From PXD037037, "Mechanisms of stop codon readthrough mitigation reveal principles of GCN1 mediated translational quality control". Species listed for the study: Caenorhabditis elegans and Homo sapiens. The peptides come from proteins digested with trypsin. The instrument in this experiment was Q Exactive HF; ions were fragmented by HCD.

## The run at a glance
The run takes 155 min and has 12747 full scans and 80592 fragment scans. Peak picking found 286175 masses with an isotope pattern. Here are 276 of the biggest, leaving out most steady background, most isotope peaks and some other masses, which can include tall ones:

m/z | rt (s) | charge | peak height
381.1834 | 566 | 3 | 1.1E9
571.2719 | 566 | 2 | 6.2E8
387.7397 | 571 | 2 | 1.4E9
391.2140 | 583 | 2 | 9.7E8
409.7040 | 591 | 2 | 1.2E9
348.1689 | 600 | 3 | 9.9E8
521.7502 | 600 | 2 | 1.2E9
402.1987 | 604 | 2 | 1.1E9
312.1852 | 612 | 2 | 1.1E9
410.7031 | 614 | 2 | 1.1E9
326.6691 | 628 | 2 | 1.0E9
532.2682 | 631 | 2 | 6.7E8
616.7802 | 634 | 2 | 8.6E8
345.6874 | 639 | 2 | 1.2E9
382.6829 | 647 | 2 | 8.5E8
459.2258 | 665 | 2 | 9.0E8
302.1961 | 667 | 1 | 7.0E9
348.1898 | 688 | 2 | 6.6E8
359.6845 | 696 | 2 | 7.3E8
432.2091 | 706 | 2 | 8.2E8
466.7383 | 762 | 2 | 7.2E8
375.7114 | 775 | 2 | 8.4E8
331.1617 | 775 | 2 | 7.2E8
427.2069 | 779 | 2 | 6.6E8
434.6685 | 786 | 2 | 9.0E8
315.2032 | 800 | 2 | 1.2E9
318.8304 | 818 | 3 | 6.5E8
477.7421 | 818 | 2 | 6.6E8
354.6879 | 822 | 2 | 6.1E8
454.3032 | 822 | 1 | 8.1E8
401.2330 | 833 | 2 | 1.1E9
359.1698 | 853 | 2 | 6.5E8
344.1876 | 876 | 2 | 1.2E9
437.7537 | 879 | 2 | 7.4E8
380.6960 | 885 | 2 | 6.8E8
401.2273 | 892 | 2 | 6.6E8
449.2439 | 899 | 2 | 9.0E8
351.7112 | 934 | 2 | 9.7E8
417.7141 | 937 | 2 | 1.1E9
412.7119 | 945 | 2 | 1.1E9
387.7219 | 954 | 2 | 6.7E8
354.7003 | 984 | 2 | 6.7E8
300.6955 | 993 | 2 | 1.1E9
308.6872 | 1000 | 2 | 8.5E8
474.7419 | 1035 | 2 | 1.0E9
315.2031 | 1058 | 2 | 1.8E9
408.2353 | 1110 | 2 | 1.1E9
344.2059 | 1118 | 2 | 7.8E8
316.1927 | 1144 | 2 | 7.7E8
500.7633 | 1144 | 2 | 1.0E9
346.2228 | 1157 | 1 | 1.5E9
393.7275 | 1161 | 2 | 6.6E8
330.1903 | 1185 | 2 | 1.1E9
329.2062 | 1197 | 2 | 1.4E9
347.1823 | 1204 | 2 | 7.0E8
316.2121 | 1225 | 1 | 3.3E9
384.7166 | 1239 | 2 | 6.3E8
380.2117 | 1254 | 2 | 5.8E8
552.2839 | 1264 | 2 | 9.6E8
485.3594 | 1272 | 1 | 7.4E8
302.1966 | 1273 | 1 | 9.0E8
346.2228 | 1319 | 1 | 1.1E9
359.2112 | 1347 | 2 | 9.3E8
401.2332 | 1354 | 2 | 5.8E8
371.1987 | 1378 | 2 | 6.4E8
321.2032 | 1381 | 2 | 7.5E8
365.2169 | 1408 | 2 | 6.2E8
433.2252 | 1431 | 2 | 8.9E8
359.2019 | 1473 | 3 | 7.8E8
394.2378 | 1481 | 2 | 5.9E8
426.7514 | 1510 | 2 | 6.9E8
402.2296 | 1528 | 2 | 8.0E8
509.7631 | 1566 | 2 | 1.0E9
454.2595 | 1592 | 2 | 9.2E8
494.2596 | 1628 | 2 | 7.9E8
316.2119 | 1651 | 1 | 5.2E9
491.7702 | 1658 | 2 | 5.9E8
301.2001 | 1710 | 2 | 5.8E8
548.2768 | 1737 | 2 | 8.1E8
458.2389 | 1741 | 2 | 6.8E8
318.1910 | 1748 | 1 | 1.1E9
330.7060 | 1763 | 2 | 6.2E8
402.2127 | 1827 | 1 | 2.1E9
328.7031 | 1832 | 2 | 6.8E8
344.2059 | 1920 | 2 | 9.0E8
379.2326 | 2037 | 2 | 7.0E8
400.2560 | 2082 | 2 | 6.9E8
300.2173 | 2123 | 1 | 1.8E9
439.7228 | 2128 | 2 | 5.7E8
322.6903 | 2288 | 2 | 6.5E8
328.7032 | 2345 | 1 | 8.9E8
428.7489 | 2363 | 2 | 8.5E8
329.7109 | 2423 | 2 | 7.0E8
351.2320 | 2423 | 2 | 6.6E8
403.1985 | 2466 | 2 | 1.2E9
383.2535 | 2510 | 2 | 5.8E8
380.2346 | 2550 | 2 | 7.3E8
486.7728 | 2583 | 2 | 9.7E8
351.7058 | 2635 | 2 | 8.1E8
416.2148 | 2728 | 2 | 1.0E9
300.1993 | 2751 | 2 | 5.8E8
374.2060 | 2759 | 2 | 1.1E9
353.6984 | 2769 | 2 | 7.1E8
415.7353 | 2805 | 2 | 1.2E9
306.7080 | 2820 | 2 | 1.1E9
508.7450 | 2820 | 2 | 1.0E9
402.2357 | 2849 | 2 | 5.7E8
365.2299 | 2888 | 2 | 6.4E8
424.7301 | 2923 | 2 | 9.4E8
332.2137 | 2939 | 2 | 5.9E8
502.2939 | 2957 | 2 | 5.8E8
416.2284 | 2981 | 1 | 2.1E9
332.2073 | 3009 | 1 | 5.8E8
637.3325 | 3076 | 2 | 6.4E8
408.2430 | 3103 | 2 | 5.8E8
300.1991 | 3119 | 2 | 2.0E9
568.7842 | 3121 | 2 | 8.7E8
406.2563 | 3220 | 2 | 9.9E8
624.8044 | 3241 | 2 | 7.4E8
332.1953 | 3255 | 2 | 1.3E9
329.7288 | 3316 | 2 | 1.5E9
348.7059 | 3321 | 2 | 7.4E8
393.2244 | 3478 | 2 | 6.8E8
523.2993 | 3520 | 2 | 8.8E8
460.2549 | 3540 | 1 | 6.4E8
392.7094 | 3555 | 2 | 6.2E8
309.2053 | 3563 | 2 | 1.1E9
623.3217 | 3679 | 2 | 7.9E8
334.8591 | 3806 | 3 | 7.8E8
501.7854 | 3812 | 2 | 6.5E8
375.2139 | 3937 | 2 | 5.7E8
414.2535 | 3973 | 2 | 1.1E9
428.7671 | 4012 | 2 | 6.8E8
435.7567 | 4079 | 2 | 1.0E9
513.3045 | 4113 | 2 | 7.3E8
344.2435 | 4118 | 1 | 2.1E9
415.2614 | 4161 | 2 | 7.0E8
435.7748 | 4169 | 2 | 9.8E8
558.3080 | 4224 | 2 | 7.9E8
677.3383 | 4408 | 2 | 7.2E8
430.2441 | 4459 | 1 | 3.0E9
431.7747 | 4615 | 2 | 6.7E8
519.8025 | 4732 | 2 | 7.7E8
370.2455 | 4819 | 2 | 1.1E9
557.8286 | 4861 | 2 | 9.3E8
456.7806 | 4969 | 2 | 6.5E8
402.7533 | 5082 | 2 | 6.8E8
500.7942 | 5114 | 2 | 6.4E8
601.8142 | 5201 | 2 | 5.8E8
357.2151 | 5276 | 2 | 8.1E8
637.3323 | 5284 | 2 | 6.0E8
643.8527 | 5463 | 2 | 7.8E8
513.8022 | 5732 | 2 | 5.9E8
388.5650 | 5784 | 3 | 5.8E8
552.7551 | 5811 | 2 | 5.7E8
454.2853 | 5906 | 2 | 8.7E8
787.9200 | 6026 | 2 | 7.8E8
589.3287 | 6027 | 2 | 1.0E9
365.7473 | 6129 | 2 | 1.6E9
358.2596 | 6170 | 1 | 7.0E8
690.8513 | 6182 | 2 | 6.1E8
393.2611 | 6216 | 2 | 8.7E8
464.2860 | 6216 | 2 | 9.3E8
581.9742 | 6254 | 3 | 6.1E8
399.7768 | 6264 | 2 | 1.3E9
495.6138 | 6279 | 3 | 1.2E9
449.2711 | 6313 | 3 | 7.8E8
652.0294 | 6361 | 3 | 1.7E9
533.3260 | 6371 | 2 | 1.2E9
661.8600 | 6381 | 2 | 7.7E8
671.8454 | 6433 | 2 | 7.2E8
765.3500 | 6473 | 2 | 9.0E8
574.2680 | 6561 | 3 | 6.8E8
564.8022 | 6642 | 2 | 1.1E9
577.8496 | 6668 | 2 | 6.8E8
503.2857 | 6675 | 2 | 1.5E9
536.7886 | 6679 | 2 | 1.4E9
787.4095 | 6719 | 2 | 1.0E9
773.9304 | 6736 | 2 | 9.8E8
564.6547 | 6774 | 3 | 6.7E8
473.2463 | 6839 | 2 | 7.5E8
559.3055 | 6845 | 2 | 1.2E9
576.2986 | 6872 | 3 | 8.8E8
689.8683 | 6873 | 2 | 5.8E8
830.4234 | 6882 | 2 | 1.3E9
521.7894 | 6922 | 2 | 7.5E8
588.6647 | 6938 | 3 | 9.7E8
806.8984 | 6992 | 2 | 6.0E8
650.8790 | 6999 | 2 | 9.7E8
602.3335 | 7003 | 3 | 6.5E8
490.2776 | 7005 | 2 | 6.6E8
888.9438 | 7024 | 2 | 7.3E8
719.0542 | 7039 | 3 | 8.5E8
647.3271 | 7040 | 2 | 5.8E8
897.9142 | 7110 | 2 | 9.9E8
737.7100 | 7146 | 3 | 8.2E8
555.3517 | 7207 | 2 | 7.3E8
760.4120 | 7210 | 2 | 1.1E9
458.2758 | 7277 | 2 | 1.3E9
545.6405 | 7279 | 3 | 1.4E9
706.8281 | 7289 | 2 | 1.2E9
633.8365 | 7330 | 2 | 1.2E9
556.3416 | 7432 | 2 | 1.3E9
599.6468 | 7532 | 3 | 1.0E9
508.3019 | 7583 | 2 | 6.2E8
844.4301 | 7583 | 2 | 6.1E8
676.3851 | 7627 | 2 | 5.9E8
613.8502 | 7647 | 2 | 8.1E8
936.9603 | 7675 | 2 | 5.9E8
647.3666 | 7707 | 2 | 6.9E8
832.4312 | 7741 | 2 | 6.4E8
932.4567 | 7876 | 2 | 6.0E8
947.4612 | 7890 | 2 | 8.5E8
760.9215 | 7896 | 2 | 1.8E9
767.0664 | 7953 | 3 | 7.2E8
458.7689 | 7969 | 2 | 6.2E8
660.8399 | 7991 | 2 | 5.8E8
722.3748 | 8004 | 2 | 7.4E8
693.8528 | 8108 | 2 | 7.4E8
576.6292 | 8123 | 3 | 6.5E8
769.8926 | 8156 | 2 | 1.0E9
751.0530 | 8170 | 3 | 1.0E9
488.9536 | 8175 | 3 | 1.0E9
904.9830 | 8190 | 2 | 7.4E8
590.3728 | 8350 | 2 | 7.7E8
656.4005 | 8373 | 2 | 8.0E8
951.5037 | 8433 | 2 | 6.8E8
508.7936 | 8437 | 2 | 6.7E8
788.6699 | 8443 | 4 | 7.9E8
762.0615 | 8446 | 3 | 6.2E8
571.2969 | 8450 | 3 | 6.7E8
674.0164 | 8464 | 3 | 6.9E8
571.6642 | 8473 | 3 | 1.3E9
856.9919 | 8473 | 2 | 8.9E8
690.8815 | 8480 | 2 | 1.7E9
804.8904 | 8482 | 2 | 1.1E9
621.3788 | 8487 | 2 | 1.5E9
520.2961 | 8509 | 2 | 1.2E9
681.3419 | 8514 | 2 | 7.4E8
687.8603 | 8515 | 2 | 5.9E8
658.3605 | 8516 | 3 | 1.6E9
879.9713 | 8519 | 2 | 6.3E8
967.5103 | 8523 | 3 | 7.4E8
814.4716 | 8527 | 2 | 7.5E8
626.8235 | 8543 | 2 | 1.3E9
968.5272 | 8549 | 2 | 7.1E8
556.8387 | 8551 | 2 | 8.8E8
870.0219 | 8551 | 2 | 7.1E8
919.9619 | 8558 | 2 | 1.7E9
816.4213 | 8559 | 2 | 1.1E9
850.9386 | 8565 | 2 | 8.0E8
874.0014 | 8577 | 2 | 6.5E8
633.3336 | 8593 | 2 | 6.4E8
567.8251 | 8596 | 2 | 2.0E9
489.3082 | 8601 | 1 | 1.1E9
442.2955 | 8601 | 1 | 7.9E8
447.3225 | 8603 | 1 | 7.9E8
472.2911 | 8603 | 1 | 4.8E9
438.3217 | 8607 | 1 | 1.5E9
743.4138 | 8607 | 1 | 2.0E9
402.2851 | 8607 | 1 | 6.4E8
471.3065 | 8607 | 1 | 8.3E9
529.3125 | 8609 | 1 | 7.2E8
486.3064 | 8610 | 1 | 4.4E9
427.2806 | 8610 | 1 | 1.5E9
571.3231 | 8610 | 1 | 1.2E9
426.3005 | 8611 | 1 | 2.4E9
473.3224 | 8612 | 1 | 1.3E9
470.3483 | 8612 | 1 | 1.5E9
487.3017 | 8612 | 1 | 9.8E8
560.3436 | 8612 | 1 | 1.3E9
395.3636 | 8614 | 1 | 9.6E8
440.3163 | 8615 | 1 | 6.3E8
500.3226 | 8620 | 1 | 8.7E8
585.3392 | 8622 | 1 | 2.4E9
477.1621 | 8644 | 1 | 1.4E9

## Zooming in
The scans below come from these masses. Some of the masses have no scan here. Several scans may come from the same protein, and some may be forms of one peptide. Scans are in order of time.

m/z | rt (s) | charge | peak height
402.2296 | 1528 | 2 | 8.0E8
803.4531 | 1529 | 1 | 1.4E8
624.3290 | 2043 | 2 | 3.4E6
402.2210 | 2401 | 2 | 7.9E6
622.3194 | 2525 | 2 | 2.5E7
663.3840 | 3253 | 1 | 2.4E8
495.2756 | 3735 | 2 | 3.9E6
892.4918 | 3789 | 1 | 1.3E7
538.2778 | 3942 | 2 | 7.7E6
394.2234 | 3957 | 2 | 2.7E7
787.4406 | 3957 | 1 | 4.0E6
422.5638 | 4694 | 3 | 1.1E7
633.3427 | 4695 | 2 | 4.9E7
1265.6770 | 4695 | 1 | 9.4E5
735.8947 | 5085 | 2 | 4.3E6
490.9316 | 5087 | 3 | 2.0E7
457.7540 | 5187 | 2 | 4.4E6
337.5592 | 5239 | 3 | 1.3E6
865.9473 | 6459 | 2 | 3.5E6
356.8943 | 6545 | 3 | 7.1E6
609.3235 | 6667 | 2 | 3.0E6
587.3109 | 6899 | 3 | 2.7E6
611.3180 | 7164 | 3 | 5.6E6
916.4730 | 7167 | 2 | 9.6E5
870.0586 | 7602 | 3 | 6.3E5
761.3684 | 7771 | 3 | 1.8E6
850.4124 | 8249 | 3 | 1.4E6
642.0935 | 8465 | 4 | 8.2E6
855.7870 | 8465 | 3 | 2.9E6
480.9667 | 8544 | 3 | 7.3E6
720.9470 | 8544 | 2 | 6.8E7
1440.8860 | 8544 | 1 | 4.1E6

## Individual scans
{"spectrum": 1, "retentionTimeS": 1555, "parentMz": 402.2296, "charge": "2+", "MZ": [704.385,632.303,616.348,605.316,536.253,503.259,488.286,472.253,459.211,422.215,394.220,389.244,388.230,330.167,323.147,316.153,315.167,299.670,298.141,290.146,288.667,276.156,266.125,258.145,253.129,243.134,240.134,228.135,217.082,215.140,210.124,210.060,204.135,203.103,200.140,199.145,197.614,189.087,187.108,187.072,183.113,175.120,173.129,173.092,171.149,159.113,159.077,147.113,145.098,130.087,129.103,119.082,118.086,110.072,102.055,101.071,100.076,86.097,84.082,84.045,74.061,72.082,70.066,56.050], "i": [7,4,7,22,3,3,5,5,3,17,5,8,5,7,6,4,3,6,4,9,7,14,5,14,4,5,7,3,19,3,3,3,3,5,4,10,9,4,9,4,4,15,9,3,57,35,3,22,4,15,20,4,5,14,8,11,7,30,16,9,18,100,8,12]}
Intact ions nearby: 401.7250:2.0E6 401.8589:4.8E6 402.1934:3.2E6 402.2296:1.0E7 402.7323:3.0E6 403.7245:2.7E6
Annotation: 72.082: Imm-V, 84.045: Imm-E-H2O, 84.082: Imm-K-NH3, 86.097: Imm-L/I, 102.055: Imm-E, 129.103: y1-H2O, 130.087: y1-NH3, 147.113: y1, 159.113: int. VS-CO, 171.149: a2, 187.108: int. VS, 189.087: int. SE-CO, 199.145: b2, 215.140: int. EI-CO, 217.082: int. SE, 243.134: int. EI, 258.145: y2-H2O, 276.156: y2, 298.141: int. VSE-H2O, 316.153: int. VSE, 330.167: int. SEI, 389.244: y3, 459.211: int. SEIE, 605.316: y5, 704.385: y6
Putative peptide: VVSEIEK
Assignment confidence: firm, 98%
Other contenders: none

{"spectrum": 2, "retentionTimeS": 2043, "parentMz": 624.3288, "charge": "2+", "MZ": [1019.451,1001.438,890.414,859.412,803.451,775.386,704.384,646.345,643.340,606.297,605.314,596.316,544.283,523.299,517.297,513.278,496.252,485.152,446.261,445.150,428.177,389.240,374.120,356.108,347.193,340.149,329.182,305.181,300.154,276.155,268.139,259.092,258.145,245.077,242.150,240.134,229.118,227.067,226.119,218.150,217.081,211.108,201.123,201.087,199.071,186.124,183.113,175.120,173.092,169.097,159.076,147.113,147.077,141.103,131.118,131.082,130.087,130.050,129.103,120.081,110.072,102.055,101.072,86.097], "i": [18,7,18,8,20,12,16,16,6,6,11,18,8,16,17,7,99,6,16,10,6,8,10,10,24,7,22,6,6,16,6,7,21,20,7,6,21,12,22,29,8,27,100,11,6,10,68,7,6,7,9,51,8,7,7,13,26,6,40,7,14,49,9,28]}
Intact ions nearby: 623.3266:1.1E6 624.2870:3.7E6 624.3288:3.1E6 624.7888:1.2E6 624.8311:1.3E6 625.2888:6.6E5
Relative to scan 1, the neutral mass is about 444.20 Da heavier. The peaks in common include that scan's y1, y2, y3, y5 and y6. Moved by the same mass: scan 1's b2 to 643.340 (b6 here).
Annotation: 86.097: Imm-L/I, 102.055: Imm-E, 129.103: y1-H2O, 130.087: y1-NH3, 147.113: y1, 258.145: y2-H2O, 276.155: y2, 389.240: y3, 428.177: b4-NH3, 523.299: y9++, 605.314: y5, 643.340: b6, 704.384: y6, 803.451: y7, 859.412: b8
Putative peptide: SDGK[Carbamidomethyl]VVSEIEK
Assignment confidence: fair, 75%
Other contenders: none

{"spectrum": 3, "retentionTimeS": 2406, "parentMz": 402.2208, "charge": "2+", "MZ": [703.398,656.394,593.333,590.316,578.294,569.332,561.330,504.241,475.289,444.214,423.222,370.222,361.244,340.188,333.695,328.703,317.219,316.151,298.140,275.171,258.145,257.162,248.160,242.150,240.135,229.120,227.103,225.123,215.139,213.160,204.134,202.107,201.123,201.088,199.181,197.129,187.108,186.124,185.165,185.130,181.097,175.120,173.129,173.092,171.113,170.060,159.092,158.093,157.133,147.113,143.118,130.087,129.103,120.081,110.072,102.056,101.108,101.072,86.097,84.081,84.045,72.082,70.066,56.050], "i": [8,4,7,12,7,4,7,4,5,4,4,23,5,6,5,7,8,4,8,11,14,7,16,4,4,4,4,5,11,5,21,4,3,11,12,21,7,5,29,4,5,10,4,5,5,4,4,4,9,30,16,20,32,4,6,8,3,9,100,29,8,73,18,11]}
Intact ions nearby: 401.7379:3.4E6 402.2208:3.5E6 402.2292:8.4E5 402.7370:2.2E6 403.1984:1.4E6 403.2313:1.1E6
Annotation: 70.066: Imm-P, 84.045: Imm-E-H2O, 84.081: Imm-K-NH3, 86.097: Imm-L/I, 101.108: Imm-K, 102.056: Imm-E, 129.103: y1-H2O, 130.087: y1-NH3, 147.113: y1, 181.097: b2-CH4SO, 186.124: y2-H2O, 187.108: y2-NH3, 204.134: y2, 317.219: y3, 328.703: y6++, 340.188: int. PEI, 370.222: precursor-CH4SO++, 423.222: b4-CH4SO, 593.333: b6-CH4SO, 656.394: y6
Putative peptide: M[Oxidation]PEIIGK
Assignment confidence: good, 95%
Other contenders: none

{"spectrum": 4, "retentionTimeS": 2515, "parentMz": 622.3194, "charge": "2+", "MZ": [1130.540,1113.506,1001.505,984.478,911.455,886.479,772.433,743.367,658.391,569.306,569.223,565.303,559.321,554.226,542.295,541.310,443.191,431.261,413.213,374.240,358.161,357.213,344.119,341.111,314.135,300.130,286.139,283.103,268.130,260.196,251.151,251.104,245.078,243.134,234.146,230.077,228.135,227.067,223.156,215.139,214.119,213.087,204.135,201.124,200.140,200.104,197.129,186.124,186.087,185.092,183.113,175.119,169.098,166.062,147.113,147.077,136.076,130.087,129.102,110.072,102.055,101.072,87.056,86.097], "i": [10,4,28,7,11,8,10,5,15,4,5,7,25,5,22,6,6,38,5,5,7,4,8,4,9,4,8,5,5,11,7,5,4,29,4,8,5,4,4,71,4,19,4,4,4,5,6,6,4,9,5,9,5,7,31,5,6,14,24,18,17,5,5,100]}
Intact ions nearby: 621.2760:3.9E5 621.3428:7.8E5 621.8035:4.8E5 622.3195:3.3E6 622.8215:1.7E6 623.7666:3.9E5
Annotation: 86.097: Imm-L/I, 87.056: Imm-N, 101.072: Imm-Q, 102.055: Imm-E, 129.102: y1-H2O, 130.087: y1-NH3, 147.113: y1, 186.087: int. QG, 186.124: int. NV-CO, 200.140: int. VQ-CO, 214.119: int. NV, 215.139: a2, 227.067: int. ED-H2O, 228.135: int. VQ, 230.077: int. DN, 243.134: b2, 245.078: int. ED, 260.196: y2, 300.130: int. QGN, 344.119: int. DNN, 357.213: y3-NH3, 358.161: b3, 374.240: y3, 413.213: int. QGNL, 431.261: y4, 443.191: int. DNNV, 542.295: y5-NH3, 559.321: y5, 569.223: b5-NH3, 658.391: y6, 772.433: y7, 886.479: y8, 984.478: y9-NH3, 1001.505: y9, 1113.506: y10-NH3, 1130.540: y10
Putative peptide: LEDNNVQGNLK
Assignment confidence: firm, 99%
Other contenders: none

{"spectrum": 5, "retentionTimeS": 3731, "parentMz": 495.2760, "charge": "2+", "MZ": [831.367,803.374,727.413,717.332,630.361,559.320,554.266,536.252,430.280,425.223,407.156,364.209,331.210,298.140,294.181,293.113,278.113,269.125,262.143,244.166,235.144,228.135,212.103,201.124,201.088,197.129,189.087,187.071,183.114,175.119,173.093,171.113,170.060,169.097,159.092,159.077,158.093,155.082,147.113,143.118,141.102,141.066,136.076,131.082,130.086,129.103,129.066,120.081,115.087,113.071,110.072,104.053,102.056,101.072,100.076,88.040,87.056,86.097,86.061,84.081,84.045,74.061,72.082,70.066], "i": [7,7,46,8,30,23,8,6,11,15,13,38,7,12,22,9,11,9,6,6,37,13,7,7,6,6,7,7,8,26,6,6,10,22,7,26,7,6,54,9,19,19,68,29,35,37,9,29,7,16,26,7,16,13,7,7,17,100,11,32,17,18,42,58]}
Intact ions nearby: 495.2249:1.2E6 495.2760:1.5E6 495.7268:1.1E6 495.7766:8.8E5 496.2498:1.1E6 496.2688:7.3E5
Annotation: 70.066: Imm-P, 72.082: Imm-V, 84.045: Imm-E-H2O, 102.056: Imm-E, 136.076: Imm-Y, 158.093: y1-NH3, 175.119: y1, 235.144: a2, 298.140: int. PAE, 331.210: y3, 364.209: y7++, 430.280: y4, 559.320: y5, 630.361: y6, 727.413: y7
Putative peptide: VYPAEVVGR
Assignment confidence: firm, 99%
Other contenders: none

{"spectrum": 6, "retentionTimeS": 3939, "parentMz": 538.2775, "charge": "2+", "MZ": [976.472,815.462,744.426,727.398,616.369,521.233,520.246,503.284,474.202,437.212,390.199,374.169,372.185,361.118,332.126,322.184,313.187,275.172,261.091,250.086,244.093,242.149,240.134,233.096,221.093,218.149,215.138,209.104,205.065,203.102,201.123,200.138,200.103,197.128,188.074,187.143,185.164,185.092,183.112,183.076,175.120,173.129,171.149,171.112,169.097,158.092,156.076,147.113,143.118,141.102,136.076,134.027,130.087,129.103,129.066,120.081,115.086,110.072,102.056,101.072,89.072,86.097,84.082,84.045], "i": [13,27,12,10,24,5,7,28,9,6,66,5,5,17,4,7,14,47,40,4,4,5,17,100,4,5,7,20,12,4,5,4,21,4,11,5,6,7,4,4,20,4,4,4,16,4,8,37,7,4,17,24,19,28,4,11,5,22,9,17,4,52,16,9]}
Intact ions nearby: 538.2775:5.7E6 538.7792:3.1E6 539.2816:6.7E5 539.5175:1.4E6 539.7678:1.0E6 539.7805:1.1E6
Annotation: 84.045: Imm-Q-NH3, 84.082: Imm-K-NH3, 86.097: Imm-L/I, 101.072: Imm-Q, 129.103: y1-H2O, 130.087: y1-NH3, 147.113: y1, 200.138: y2-H2O, 201.123: y2-NH3, 218.149: y2, 233.096: a2, 242.149: int. GLA, 261.091: b2, 313.187: int. AIQ, 332.126: b3, 503.284: y5, 727.398: y7-NH3, 744.426: y7, 815.462: y8
Putative peptide: [Acetyl]-M[Oxidation]AAIQDGLAK
Assignment confidence: tentative, 40%
Other contenders: [Acetyl]-M[Oxidation]AAQIDGLAK, speculative, 10%
Two adjacent residues could be the other way round.

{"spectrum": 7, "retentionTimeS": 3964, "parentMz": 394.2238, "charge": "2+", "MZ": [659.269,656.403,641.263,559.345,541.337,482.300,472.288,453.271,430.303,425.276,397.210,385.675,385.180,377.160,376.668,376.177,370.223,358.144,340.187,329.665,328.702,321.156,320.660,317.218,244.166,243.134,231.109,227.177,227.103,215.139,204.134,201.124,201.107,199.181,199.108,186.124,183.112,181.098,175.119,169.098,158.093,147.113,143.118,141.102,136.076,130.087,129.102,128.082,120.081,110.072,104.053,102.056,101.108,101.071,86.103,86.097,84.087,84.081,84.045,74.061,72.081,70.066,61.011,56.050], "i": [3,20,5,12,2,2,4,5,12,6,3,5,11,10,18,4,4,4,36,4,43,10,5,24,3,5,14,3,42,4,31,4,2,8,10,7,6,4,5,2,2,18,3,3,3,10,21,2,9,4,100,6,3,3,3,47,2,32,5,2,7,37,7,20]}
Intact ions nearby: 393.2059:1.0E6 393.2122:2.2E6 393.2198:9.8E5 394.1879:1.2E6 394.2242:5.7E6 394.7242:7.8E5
Relative to scan 3, the neutral mass is about 15.99 Da lighter. Recurring here: that scan's y1, y2, y3, y6 and y6++.
Annotation: 70.066: Imm-P, 84.045: Imm-E-H2O, 84.081: Imm-K-NH3, 86.097: Imm-L/I, 101.108: Imm-K, 102.056: Imm-E, 104.053: Imm-M, 129.102: y1-H2O, 130.087: y1-NH3, 147.113: y1, 186.124: y2-H2O, 199.108: int. PE-CO, 199.181: int. II-CO, 201.107: a2, 204.134: y2, 215.139: int. EI-CO, 227.103: int. PE, 227.177: int. II, 243.134: int. EI, 317.218: y3, 328.702: y6++, 340.187: int. PEI, 358.144: b3, 430.303: y4, 453.271: int. PEII, 541.337: y5-H2O, 559.345: y5, 656.403: y6
Putative peptide: MPEIIGK
Assignment confidence: firm, 99%
Other contenders: none

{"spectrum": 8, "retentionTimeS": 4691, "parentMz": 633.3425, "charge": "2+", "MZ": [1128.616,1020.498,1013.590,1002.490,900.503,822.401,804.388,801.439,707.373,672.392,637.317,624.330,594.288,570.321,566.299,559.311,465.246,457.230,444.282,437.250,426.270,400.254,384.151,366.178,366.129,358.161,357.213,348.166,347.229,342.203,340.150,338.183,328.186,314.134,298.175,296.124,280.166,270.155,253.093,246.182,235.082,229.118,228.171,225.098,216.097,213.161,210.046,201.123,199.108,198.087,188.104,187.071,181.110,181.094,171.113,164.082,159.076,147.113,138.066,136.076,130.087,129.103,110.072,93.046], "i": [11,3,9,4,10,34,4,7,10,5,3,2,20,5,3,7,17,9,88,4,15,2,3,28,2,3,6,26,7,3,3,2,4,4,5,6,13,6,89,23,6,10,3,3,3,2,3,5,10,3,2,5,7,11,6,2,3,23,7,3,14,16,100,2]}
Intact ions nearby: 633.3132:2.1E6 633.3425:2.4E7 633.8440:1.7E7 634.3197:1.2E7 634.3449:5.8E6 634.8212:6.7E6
Annotation: 110.072: Imm-H, 129.103: y1-H2O, 130.087: y1-NH3, 147.113: y1, 171.113: int. PT-CO, 199.108: int. PT, 201.123: int. TV, 213.161: int. IV, 225.098: a2, 228.171: y2-H2O, 229.118: int. DI, 235.082: b2-H2O, 246.182: y2, 253.093: b2, 280.166: int. PTV-H2O, 296.124: int. DPT-H2O, 298.175: int. PTV, 314.134: int. DPT, 328.186: y6-NH3++, 338.183: a3, 340.150: int. EID-H2O, 342.203: int. IVE, 347.229: y3, 348.166: b3-H2O, 358.161: int. EID, 366.178: b3, 426.270: y4-H2O, 437.250: a4, 444.282: y4, 457.230: int. DIVE, 465.246: b4, 559.311: y5, 594.288: b5, 624.330: precursor-H2O++, 672.392: y6, 707.373: b6, 801.439: y7, 804.388: b7-H2O, 822.401: b7, 900.503: y8, 1002.490: b9-H2O, 1013.590: y9, 1020.498: b9, 1128.616: y10
Putative peptide: HDIVEIDPTVK
Assignment confidence: firm, 99%
Other contenders: none

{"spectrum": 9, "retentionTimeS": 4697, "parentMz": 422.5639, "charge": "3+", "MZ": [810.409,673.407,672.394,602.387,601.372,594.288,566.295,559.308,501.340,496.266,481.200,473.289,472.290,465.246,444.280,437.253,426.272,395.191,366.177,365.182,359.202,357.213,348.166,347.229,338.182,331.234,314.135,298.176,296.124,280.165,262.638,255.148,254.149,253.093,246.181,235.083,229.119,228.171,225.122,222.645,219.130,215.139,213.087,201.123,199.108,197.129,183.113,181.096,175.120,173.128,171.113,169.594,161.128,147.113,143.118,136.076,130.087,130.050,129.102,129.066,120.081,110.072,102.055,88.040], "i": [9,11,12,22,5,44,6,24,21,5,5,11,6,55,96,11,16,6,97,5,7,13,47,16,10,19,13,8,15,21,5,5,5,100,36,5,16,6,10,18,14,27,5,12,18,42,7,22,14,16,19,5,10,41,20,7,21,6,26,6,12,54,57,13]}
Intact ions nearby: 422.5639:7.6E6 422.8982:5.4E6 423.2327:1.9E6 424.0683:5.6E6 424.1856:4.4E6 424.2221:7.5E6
Same neutral mass as scan 8, in a different charge state and at about the same time. Shared peaks include scan 8's b4, b5, y1, y2, y3, y4, y5 and y6.
Annotation: 88.040: Imm-D, 102.055: Imm-E, 110.072: Imm-H, 129.102: y1-H2O, 130.087: y1-NH3, 147.113: y1, 171.113: int. PT-CO, 173.128: int. TV-CO, 181.096: int. PT-H2O, 183.113: int. TV-H2O, 199.108: int. PT, 201.123: int. TV, 213.087: int. DP, 222.645: y4++, 228.171: y2-H2O, 229.119: int. DI, 235.083: b2-H2O, 246.181: y2, 253.093: b2, 280.165: int. PTV-H2O, 296.124: int. DPT-H2O, 298.176: int. PTV, 314.135: int. DPT, 338.182: a3, 347.229: y3, 348.166: b3-H2O, 366.177: b3, 426.272: y4-H2O, 437.253: a4, 444.280: y4, 465.246: b4, 559.308: y5, 566.295: a5, 594.288: b5, 672.394: y6
Putative peptide: HDIVEIDPTVK
Assignment confidence: firm, 99%
Other contenders: none

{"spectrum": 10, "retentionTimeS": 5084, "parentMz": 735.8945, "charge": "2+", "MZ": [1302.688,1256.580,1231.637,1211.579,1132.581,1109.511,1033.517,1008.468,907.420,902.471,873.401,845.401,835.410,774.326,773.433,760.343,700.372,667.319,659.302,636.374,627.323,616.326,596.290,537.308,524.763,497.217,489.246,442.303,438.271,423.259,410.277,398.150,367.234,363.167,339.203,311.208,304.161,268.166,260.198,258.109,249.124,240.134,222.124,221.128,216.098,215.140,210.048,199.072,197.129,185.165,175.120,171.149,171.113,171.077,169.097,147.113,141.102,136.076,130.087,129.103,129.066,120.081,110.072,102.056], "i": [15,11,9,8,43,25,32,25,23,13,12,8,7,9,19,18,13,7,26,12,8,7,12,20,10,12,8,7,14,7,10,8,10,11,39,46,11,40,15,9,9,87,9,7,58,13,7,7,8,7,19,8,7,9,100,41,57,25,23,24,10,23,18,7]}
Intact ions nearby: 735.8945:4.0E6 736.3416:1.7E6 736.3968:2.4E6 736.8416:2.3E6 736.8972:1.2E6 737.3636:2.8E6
Annotation: 102.056: Imm-E, 110.072: Imm-H, 129.103: y1-H2O, 130.087: y1-NH3, 136.076: Imm-Y, 141.102: a2, 147.113: y1, 169.097: b2, 171.113: int. AV, 222.124: b3-H2O, 240.134: b3, 260.198: y2, 268.166: int. PAV, 311.208: a4, 339.203: b4, 367.234: int. PAVV, 398.150: int. MEH, 410.277: a5, 423.259: y3, 438.271: b5, 497.217: int. VMEH, 524.763: b10++, 537.308: y4, 616.326: y10++, 636.374: y5, 700.372: y12++, 773.433: y6, 835.410: b8, 902.471: y7, 1033.517: y8, 1132.581: y9, 1211.579: b11, 1231.637: y10, 1302.688: y11
Putative peptide: APAVVMEHVNYIK
Assignment confidence: firm, 99%
Other contenders: none

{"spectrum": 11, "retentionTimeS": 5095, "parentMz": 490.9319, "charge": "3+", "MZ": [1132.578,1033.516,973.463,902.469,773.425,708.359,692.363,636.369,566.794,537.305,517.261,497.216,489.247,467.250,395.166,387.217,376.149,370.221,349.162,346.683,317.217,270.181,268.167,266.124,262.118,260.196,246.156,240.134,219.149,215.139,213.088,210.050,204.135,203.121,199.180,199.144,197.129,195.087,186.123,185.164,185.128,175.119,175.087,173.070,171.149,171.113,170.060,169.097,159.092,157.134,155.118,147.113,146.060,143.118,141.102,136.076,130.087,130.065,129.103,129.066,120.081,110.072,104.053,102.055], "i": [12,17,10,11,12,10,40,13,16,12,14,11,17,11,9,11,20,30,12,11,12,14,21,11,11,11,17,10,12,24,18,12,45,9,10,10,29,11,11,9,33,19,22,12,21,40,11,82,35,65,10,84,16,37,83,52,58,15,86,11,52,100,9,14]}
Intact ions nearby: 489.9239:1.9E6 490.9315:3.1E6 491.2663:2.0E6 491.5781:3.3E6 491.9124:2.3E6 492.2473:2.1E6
The same neutral mass as scan 10, in a different charge state and at about the same time. Recurring here: that scan's y1, y2, y4, y5, y6, y7, y8 and y9.
Annotation: 102.055: Imm-E, 104.053: Imm-M, 110.072: Imm-H, 129.103: y1-H2O, 130.087: y1-NH3, 136.076: Imm-Y, 141.102: a2, 147.113: y1, 169.097: b2, 240.134: b3, 260.196: y2, 268.167: int. PAV, 270.181: int. AVV, 387.217: y6++, 467.250: y12+++, 497.216: int. VMEH, 517.261: y8++, 537.305: y4, 566.794: y9++, 636.369: y5, 773.425: y6, 902.469: y7, 1033.516: y8, 1132.578: y9
Putative peptide: APAVVMEHVNYIK
Assignment confidence: firm, 99%
Other contenders: none

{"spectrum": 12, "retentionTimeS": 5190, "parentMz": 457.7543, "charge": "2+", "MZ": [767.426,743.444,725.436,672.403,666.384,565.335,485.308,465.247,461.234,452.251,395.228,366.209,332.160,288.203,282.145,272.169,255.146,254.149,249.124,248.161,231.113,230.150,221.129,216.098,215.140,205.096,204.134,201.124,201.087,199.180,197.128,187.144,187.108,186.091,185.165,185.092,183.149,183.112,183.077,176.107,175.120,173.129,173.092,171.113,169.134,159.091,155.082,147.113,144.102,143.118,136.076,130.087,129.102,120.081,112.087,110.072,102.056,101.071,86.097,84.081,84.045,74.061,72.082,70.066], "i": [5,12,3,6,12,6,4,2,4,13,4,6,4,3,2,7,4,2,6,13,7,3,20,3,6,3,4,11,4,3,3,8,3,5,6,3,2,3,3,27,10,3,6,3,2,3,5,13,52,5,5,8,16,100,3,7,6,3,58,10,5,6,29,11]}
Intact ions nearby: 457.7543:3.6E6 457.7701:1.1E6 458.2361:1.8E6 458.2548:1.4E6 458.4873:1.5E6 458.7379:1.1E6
Annotation: 74.061: Imm-T, 84.081: Imm-K-NH3, 86.097: Imm-L/I, 120.081: Imm-F, 129.102: y1-H2O, 130.087: y1-NH3, 143.118: int. LG-CO, 147.113: y1, 171.113: int. LG, 187.144: int. TL-CO, 197.128: int. TL-H2O, 205.096: int. GF, 215.140: int. TL, 221.129: a2, 230.150: y2-H2O, 231.113: b2-H2O, 248.161: y2, 249.124: b2, 332.160: b3-H2O, 395.228: y3, 452.251: y4, 565.335: y5, 666.384: y6, 767.426: y7
Putative peptide: FTTLGFTK
Assignment confidence: firm, 99%
Other contenders: none

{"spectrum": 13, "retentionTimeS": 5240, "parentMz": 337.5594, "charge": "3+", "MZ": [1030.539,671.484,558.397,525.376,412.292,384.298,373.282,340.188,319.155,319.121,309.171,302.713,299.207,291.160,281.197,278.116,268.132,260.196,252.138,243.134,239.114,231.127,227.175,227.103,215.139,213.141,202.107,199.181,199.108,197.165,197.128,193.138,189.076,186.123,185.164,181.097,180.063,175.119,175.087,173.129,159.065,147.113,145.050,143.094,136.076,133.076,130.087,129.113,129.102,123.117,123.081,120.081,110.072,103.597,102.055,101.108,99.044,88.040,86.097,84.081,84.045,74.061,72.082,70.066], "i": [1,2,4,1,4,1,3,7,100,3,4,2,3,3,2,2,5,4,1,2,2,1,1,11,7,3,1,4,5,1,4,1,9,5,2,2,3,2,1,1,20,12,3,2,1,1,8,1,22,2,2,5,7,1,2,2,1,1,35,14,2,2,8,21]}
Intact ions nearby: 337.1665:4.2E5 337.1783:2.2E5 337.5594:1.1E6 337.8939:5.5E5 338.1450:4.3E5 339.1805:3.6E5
Annotation: 70.066: Imm-P, 74.061: y1++, 84.045: Imm-E-H2O, 84.081: Imm-K-NH3, 86.097: Imm-L/I, 101.108: Imm-K, 102.055: Imm-E, 129.102: y1-H2O, 130.087: y1-NH3, 147.113: y1, 199.108: a2, 227.103: b2, 260.196: y2, 299.207: int. IGK, 340.188: b3, 373.282: y3, 412.292: int. IIGK, 558.397: y5, 671.484: y6
Putative peptide: PEIIGKLLK
Assignment confidence: firm, 98%
Other contenders: none

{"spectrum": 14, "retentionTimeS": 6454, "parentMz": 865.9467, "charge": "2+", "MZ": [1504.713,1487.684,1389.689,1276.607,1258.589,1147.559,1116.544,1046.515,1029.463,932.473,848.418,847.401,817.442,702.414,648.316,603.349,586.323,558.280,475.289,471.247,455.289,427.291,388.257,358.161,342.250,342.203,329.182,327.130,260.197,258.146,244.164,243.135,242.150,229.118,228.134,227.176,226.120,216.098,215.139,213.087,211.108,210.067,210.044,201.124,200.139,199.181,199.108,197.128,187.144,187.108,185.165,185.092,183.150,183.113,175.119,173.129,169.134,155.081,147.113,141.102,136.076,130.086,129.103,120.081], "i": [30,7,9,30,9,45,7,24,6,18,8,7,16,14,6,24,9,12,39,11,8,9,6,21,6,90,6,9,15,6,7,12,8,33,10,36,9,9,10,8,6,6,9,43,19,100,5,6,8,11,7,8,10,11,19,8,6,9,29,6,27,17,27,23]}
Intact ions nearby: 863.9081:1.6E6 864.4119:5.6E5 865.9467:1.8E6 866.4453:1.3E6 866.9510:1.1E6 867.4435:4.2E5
Annotation: 129.103: y1-H2O, 130.086: y1-NH3, 147.113: y1, 199.181: a2, 200.139: int. VQ-CO, 201.124: int. ID-CO, 215.139: int. LE-CO, 216.098: int. TN, 227.176: b2, 228.134: int. VQ, 229.118: int. ID, 242.150: int. QL, 243.135: int. LE, 260.197: y2, 329.182: int. SQL, 342.203: b3, 358.161: int. DLE, 388.257: y3, 427.291: a4, 455.289: b4, 471.247: int. IDLE, 475.289: y4, 586.323: y5-NH3, 603.349: y5, 702.414: y6, 817.442: y7, 932.473: y8, 1029.463: b9, 1046.515: y9, 1147.559: y10, 1258.589: y11-H2O, 1276.607: y11, 1389.689: y12, 1487.684: y13-NH3, 1504.713: y13
Putative peptide: LIDLETNDDVQSQLK
Assignment confidence: firm, 99%
Other contenders: none

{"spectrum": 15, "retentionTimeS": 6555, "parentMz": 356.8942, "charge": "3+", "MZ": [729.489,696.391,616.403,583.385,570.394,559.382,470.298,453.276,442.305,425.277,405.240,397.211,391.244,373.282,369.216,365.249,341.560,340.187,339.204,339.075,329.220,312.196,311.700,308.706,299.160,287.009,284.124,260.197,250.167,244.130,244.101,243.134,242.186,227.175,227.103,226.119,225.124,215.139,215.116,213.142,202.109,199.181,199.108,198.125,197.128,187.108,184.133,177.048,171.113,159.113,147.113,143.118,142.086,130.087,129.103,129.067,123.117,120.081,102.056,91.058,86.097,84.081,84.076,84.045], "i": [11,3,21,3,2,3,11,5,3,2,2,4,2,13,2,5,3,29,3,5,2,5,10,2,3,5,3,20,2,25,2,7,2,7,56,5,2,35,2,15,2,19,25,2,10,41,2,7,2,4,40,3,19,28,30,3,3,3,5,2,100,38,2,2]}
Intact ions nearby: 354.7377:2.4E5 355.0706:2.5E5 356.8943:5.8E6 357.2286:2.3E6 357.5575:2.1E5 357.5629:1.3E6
Relative to scan 13, the neutral mass is about 58.00 Da heavier. Recurring here: scan 13's b2, b3, y1, y2 and y3. Moved by the same mass: scan 13's y5 to 616.403, y6 to 729.489.
Annotation: 84.045: Imm-E-H2O, 84.081: Imm-K-NH3, 86.097: Imm-L/I, 102.056: Imm-E, 129.103: y1-H2O, 130.087: y1-NH3, 143.118: int. IG-CO, 147.113: y1, 171.113: int. IG, 199.108: a2, 199.181: int. II-CO, 215.139: int. EI-CO, 225.124: int. EI-H2O, 227.103: b2, 227.175: int. II, 242.186: y2-H2O, 243.134: int. EI, 244.130: int. GK[Carboxymethyl], 260.197: y2, 308.706: y5++, 340.187: b3, 365.249: y6++, 373.282: y3, 405.240: b7++, 425.277: a4, 453.276: b4, 470.298: int. IIGK[Carboxymethyl], 559.382: y4, 616.403: y5, 696.391: b6, 729.489: y6
Putative peptide: PEIIGK[Carboxymethyl]LLK
Assignment confidence: fair, 75%
Other contenders: none

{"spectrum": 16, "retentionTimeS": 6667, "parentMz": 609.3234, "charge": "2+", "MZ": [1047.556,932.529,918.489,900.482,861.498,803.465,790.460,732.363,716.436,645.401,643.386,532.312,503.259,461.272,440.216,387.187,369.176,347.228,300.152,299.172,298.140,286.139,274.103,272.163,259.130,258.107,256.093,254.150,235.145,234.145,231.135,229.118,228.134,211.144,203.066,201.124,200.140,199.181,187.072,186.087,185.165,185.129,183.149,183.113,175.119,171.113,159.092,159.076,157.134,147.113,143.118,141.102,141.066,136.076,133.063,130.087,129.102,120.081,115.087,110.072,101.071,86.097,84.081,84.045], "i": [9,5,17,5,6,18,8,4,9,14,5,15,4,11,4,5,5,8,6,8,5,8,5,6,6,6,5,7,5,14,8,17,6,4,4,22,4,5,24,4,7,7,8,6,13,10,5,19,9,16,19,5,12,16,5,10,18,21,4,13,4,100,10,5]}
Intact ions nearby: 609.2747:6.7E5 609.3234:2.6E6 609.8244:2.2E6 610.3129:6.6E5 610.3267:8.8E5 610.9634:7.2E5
Annotation: 84.045: Imm-E-H2O, 84.081: Imm-K-NH3, 86.097: Imm-L/I, 129.102: a2, 130.087: y1-NH3, 147.113: y1, 254.150: int. SAI-H2O, 272.163: int. SAI, 286.139: b3, 532.312: y5, 645.401: y6, 716.436: y7, 803.465: y8, 900.482: b9
Putative peptide: VGEESAILTNGK
Assignment confidence: good, 95%
Other contenders: none

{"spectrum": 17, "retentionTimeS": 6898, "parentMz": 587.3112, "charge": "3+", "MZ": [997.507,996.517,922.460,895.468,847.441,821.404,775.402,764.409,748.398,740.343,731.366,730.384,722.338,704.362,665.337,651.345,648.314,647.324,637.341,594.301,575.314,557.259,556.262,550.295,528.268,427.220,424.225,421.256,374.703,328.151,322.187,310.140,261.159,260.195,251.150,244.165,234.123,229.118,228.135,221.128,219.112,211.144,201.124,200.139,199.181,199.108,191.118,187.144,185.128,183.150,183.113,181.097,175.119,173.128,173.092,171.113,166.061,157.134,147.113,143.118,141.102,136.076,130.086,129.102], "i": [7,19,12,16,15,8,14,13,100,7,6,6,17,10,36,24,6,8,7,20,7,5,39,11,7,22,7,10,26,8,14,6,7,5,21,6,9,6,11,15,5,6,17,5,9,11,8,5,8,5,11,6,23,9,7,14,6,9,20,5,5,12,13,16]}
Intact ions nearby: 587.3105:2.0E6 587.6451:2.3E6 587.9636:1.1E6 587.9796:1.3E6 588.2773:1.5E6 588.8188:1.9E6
Annotation: 143.118: int. AV-CO, 171.113: int. AV, 173.092: int. AT, 173.128: int. VT-CO, 175.119: y1, 181.097: int. PT-H2O, 183.113: int. VT-H2O, 199.108: int. PT, 201.124: int. VT, 228.135: int. GAV, 229.118: int. EV, 251.150: b2, 310.140: int. PTE-H2O, 322.187: b3, 328.151: int. PTE, 374.703: y6++, 421.256: y3, 424.225: b9-H2O++, 427.220: int. PTEV, 550.295: y4, 594.301: b6, 637.341: a7, 647.324: b7-H2O, 648.314: b7-NH3, 651.345: y5, 665.337: b7, 730.384: y6-H2O, 731.366: y6-NH3, 748.398: y6, 764.409: b8, 847.441: b9-H2O, 895.468: y7, 996.517: y8
Putative peptide: LHATNGAVTFPTEVFR
Assignment confidence: firm, 99%
Other contenders: none

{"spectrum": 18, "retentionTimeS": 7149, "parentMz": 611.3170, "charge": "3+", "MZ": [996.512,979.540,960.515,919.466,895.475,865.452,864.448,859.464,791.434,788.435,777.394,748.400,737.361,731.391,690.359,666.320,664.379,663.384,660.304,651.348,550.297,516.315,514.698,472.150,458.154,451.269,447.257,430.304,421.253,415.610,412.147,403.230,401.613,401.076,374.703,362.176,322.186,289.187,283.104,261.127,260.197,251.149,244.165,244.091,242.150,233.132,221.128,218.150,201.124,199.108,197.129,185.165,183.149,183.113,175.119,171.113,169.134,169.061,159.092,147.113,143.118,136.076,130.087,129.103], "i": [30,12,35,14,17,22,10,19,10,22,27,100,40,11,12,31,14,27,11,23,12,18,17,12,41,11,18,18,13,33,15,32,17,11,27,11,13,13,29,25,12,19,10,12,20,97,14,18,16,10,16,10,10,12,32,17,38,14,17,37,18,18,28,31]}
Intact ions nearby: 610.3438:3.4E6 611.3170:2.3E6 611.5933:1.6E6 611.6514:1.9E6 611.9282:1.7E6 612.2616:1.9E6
Annotation: 175.119: y1, 251.149: b2, 322.186: b3, 374.703: y6++, 421.253: y3, 550.297: y4, 651.348: y5, 666.320: b6, 737.361: b7, 748.400: y6, 895.475: y7, 919.466: b9-H2O, 996.512: y8
Putative peptide: LHATNEAVTFPTEVFR
Assignment confidence: firm, 99%
Other contenders: none

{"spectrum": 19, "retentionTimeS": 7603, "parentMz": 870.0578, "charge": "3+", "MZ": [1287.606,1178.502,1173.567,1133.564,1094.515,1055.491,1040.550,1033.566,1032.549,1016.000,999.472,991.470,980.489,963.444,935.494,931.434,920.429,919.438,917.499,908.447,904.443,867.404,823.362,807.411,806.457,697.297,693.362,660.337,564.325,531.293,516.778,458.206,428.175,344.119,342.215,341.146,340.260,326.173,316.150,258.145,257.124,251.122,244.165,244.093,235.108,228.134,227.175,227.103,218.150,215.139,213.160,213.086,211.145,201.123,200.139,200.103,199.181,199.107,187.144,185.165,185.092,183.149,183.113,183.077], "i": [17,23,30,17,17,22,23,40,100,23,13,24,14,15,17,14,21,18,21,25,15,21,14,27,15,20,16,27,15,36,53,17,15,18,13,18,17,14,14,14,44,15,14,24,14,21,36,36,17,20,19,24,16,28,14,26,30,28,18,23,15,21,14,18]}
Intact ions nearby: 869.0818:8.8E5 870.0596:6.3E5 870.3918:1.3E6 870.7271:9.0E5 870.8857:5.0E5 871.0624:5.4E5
Annotation: 183.077: b2-NH3, 200.103: b2, 200.139: y2-H2O, 201.123: y2-NH3, 218.150: y2, 257.124: b3, 258.145: int. GLS, 316.150: int. LSD, 341.146: int. PEN, 428.175: int. PENS, 531.293: y5, 660.337: y6, 807.411: y7, 823.362: y14++, 908.447: y8, 963.444: b9, 1055.491: y9
Putative peptide: AQGLSDLYDPENSYM[Oxidation]TFEGQQAK
Assignment confidence: good, 90%
Other contenders: none

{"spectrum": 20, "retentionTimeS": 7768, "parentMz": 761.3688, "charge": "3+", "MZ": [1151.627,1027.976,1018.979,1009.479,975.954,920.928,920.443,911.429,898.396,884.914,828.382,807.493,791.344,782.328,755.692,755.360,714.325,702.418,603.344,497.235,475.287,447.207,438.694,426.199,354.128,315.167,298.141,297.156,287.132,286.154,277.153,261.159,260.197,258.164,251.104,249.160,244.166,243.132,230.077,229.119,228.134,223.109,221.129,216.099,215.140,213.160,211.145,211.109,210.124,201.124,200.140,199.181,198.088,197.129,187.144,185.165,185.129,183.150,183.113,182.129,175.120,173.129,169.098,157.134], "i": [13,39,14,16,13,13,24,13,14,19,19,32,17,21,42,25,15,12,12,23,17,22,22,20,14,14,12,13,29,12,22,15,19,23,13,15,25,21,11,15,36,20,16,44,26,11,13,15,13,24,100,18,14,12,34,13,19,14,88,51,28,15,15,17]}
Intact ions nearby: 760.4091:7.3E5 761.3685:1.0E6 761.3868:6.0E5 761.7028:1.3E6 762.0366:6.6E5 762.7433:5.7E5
Relative to scan 14, this peptide measures about 551.21 Da heavier. Shared peaks include scan 14's y2, y4, y5 and y6.
Annotation: 200.140: a2, 210.124: b2-H2O, 211.109: b2-NH3, 228.134: b2, 260.197: y2, 297.156: b3-H2O, 298.141: b3-NH3, 315.167: b3, 426.199: b4-NH3, 475.287: y4, 497.235: b5-NH3, 603.344: y5, 702.418: y6, 714.325: y12++, 755.360: precursor-H2O+++, 755.692: precursor-NH3+++, 828.382: y14++, 884.914: y15++, 911.429: y16-H2O++, 920.443: y16++, 975.954: y17-NH3++, 1018.979: y18-H2O++, 1027.976: y18++
Putative peptide: QVSQALIDLETNDDVQSQLK, carrying a calcium ion in place of two protons (+37.947 Da) at an undetermined site
Assignment confidence: good, 90%
Other contenders: none

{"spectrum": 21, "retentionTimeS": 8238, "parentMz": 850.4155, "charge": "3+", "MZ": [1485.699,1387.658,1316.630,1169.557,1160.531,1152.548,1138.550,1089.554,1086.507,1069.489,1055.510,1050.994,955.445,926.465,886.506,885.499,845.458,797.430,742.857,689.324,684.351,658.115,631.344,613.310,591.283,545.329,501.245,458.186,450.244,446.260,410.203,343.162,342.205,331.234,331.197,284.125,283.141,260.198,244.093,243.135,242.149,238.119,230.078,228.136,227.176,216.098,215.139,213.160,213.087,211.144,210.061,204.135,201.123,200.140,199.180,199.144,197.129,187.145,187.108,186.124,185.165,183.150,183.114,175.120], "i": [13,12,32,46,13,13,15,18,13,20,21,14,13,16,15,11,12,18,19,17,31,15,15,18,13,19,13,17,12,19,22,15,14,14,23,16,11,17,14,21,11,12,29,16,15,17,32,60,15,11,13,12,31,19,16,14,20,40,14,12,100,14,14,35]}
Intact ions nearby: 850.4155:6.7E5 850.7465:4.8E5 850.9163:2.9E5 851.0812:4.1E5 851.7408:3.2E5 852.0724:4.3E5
Annotation: no ion series assigned
Putative peptide: no reliable match

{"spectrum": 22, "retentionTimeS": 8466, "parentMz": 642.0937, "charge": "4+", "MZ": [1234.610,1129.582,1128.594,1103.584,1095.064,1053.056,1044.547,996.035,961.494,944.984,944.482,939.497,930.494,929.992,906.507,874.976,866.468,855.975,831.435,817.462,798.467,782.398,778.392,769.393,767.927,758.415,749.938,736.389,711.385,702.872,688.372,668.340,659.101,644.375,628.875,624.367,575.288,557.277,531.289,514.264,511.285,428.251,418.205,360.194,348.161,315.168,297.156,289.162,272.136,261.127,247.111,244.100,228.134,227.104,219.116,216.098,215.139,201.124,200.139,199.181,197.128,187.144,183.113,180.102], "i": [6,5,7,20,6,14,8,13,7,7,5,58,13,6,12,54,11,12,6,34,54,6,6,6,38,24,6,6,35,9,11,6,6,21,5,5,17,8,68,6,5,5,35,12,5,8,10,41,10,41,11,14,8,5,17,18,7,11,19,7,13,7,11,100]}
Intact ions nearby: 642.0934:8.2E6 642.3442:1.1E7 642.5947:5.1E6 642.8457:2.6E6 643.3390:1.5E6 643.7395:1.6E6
Annotation: 183.113: int. VT-H2O, 197.128: b2-CH4SO, 200.139: int. NI-CO, 201.124: int. VT, 216.098: int. TN, 219.116: int. M[Oxidation]V-CO, 228.134: int. NI, 247.111: int. M[Oxidation]V, 261.127: b2, 272.136: y2-NH3, 289.162: y2, 297.156: int. VTN-H2O, 315.168: int. VTN, 348.161: int. M[Oxidation]VT, 360.194: b3, 418.205: y3, 428.251: int. VTNI, 511.285: b5-CH4SO, 514.264: y4-NH3, 531.289: y4, 557.277: b5-H2O, 575.288: b5, 624.367: b6-CH4SO, 644.375: y5, 688.372: b6, 702.872: y12-NH3++, 711.385: y12++, 758.415: y6, 767.927: y13++, 817.462: y14++, 866.468: y15-NH3++, 874.976: y15++, 930.494: y16-H2O++, 939.497: y16++, 961.494: b17++, 996.035: y17++, 1044.547: y18-NH3++, 1053.056: y18++, 1095.064: y19-NH3++, 1103.584: y19++, 1128.594: y10
Putative peptide: IM[Oxidation]VTNIEDVIHRGEALNILENR
Assignment confidence: firm, 99%
Other contenders: none

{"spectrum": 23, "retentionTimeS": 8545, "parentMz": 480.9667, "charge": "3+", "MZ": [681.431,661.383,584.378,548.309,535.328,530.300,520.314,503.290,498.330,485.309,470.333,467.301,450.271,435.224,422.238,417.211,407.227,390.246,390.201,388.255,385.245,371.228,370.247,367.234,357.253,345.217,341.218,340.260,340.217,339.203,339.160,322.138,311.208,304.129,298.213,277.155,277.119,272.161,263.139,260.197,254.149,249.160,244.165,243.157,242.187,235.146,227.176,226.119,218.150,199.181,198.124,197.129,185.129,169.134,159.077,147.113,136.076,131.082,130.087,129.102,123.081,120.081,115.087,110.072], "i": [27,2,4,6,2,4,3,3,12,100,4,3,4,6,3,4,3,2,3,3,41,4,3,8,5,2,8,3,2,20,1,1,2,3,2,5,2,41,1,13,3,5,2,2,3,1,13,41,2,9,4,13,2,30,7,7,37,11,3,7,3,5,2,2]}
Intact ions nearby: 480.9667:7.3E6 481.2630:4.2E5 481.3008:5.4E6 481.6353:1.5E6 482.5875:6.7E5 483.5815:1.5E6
Annotation: 129.102: y1-H2O, 130.087: y1-NH3, 131.082: a2, 136.076: Imm-Y, 147.113: y1, 159.077: b2, 169.134: int. VP-CO, 185.129: int. AI, 197.129: int. VP, 198.124: int. PQ-CO, 199.181: int. II-CO, 226.119: int. PQ, 227.176: int. II, 235.146: int. YV-CO, 242.187: y2-H2O, 243.157: y4++, 244.165: a3, 249.160: int. IY-CO, 254.149: b3-H2O, 260.197: y2, 263.139: int. YV, 272.161: b3, 277.155: int. IY, 298.213: int. AII, 339.203: int. PQL, 340.260: int. III, 341.218: y6++, 357.253: a4, 367.234: b4-H2O, 370.247: y3-H2O, 371.228: y3-NH3, 385.245: b4, 388.255: y3, 422.238: int. PVPQ, 467.301: y4-H2O, 470.333: a5, 485.309: y4, 498.330: b5, 520.314: y9-NH3++, 535.328: int. PVPQL, 584.378: y5, 681.431: y6
Putative peptide: SAIIIYVPVPQLK
Assignment confidence: firm, 99%
Other contenders: none

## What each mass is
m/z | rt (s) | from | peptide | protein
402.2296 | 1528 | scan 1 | VVSEIEK | rps-7
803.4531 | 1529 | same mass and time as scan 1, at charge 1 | VVSEIEK | rps-7
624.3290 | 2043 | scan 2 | SDGK[Carbamidomethyl]VVSEIEK (uncertain) | rps-7, if the peptide is right
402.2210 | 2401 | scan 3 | M[Oxidation]PEIIGK | rps-7
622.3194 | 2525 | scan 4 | LEDNNVQGNLK | folt-2
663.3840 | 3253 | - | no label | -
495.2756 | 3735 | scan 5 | VYPAEVVGR | rps-7
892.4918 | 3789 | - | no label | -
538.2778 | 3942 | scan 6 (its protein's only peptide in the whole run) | [Acetyl]-M[Oxidation]AAIQDGLAK (only a guess) | SCG3, if the peptide is right (rests on one peptide)
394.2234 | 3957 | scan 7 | MPEIIGK | rps-7
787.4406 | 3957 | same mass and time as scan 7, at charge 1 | MPEIIGK | rps-7
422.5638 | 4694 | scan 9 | HDIVEIDPTVK | Nucleolar protein 16 (A0A4V0IJD5)
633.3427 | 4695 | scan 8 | HDIVEIDPTVK | Nucleolar protein 16 (A0A4V0IJD5)
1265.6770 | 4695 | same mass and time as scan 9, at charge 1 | HDIVEIDPTVK | Nucleolar protein 16 (A0A4V0IJD5)
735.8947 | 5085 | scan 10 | APAVVMEHVNYIK | Nucleolar protein 16 (A0A4V0IJD5)
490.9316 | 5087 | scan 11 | APAVVMEHVNYIK | Nucleolar protein 16 (A0A4V0IJD5)
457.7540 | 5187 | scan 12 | FTTLGFTK | ran-4
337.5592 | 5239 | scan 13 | PEIIGKLLK | rps-7
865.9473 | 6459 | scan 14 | LIDLETNDDVQSQLK | rps-7
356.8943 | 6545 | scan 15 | PEIIGK[Carboxymethyl]LLK (uncertain) | rps-7, if the peptide is right
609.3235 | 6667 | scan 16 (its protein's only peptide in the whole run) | VGEESAILTNGK | LIM zinc-binding domain-containing protein (O44778) (rests on one peptide)
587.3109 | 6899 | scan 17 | LHATNGAVTFPTEVFR | Major sperm protein (O62342)
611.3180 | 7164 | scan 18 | LHATNEAVTFPTEVFR | a variant or close relative of Major sperm protein (O62342)
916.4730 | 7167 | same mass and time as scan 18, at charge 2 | LHATNEAVTFPTEVFR | a variant or close relative of Major sperm protein (O62342)
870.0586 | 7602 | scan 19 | AQGLSDLYDPENSYM[Oxidation]TFEGQQAK | ran-4
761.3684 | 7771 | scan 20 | QVSQALIDLETNDDVQSQLK plus a calcium ion in place of two protons (+37.947 Da), site not determined | rps-7
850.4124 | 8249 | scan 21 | no label | -
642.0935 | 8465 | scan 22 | IM[Oxidation]VTNIEDVIHRGEALNILENR | sec-22
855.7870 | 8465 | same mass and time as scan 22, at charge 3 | IM[Oxidation]VTNIEDVIHRGEALNILENR | sec-22
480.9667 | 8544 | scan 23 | SAIIIYVPVPQLK | rps-7
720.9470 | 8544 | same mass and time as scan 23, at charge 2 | SAIIIYVPVPQLK | rps-7
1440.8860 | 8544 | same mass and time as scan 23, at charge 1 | SAIIIYVPVPQLK | rps-7

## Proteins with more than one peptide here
- Scans 1, 3, 5, 7, 13, 14, 20 and 23: 7 peptides of Small ribosomal subunit protein eS7 (rps-7, Q23312). These scans cover residues 1-10, 15-41, 57-69 and 134-142 of its 194 residues. Scans 2 and 15 may belong here too.
- Scans 8, 9, 10 and 11: 2 peptides of Nucleolar protein 16 (CELE_F49E2.5, A0A4V0IJD5). These scans cover residues 1154-1164 and 1179-1191 of its 1285 residues.
- Scans 12 and 19: 2 peptides of Probable nuclear transport factor 2 (ran-4, Q21735). These scans cover residues 31-53 and 62-69 of its 133 residues.
- Scans 17 and 18: 2 peptides of Major sperm protein (CELE_R07E5.15, O62342) or of its close relatives.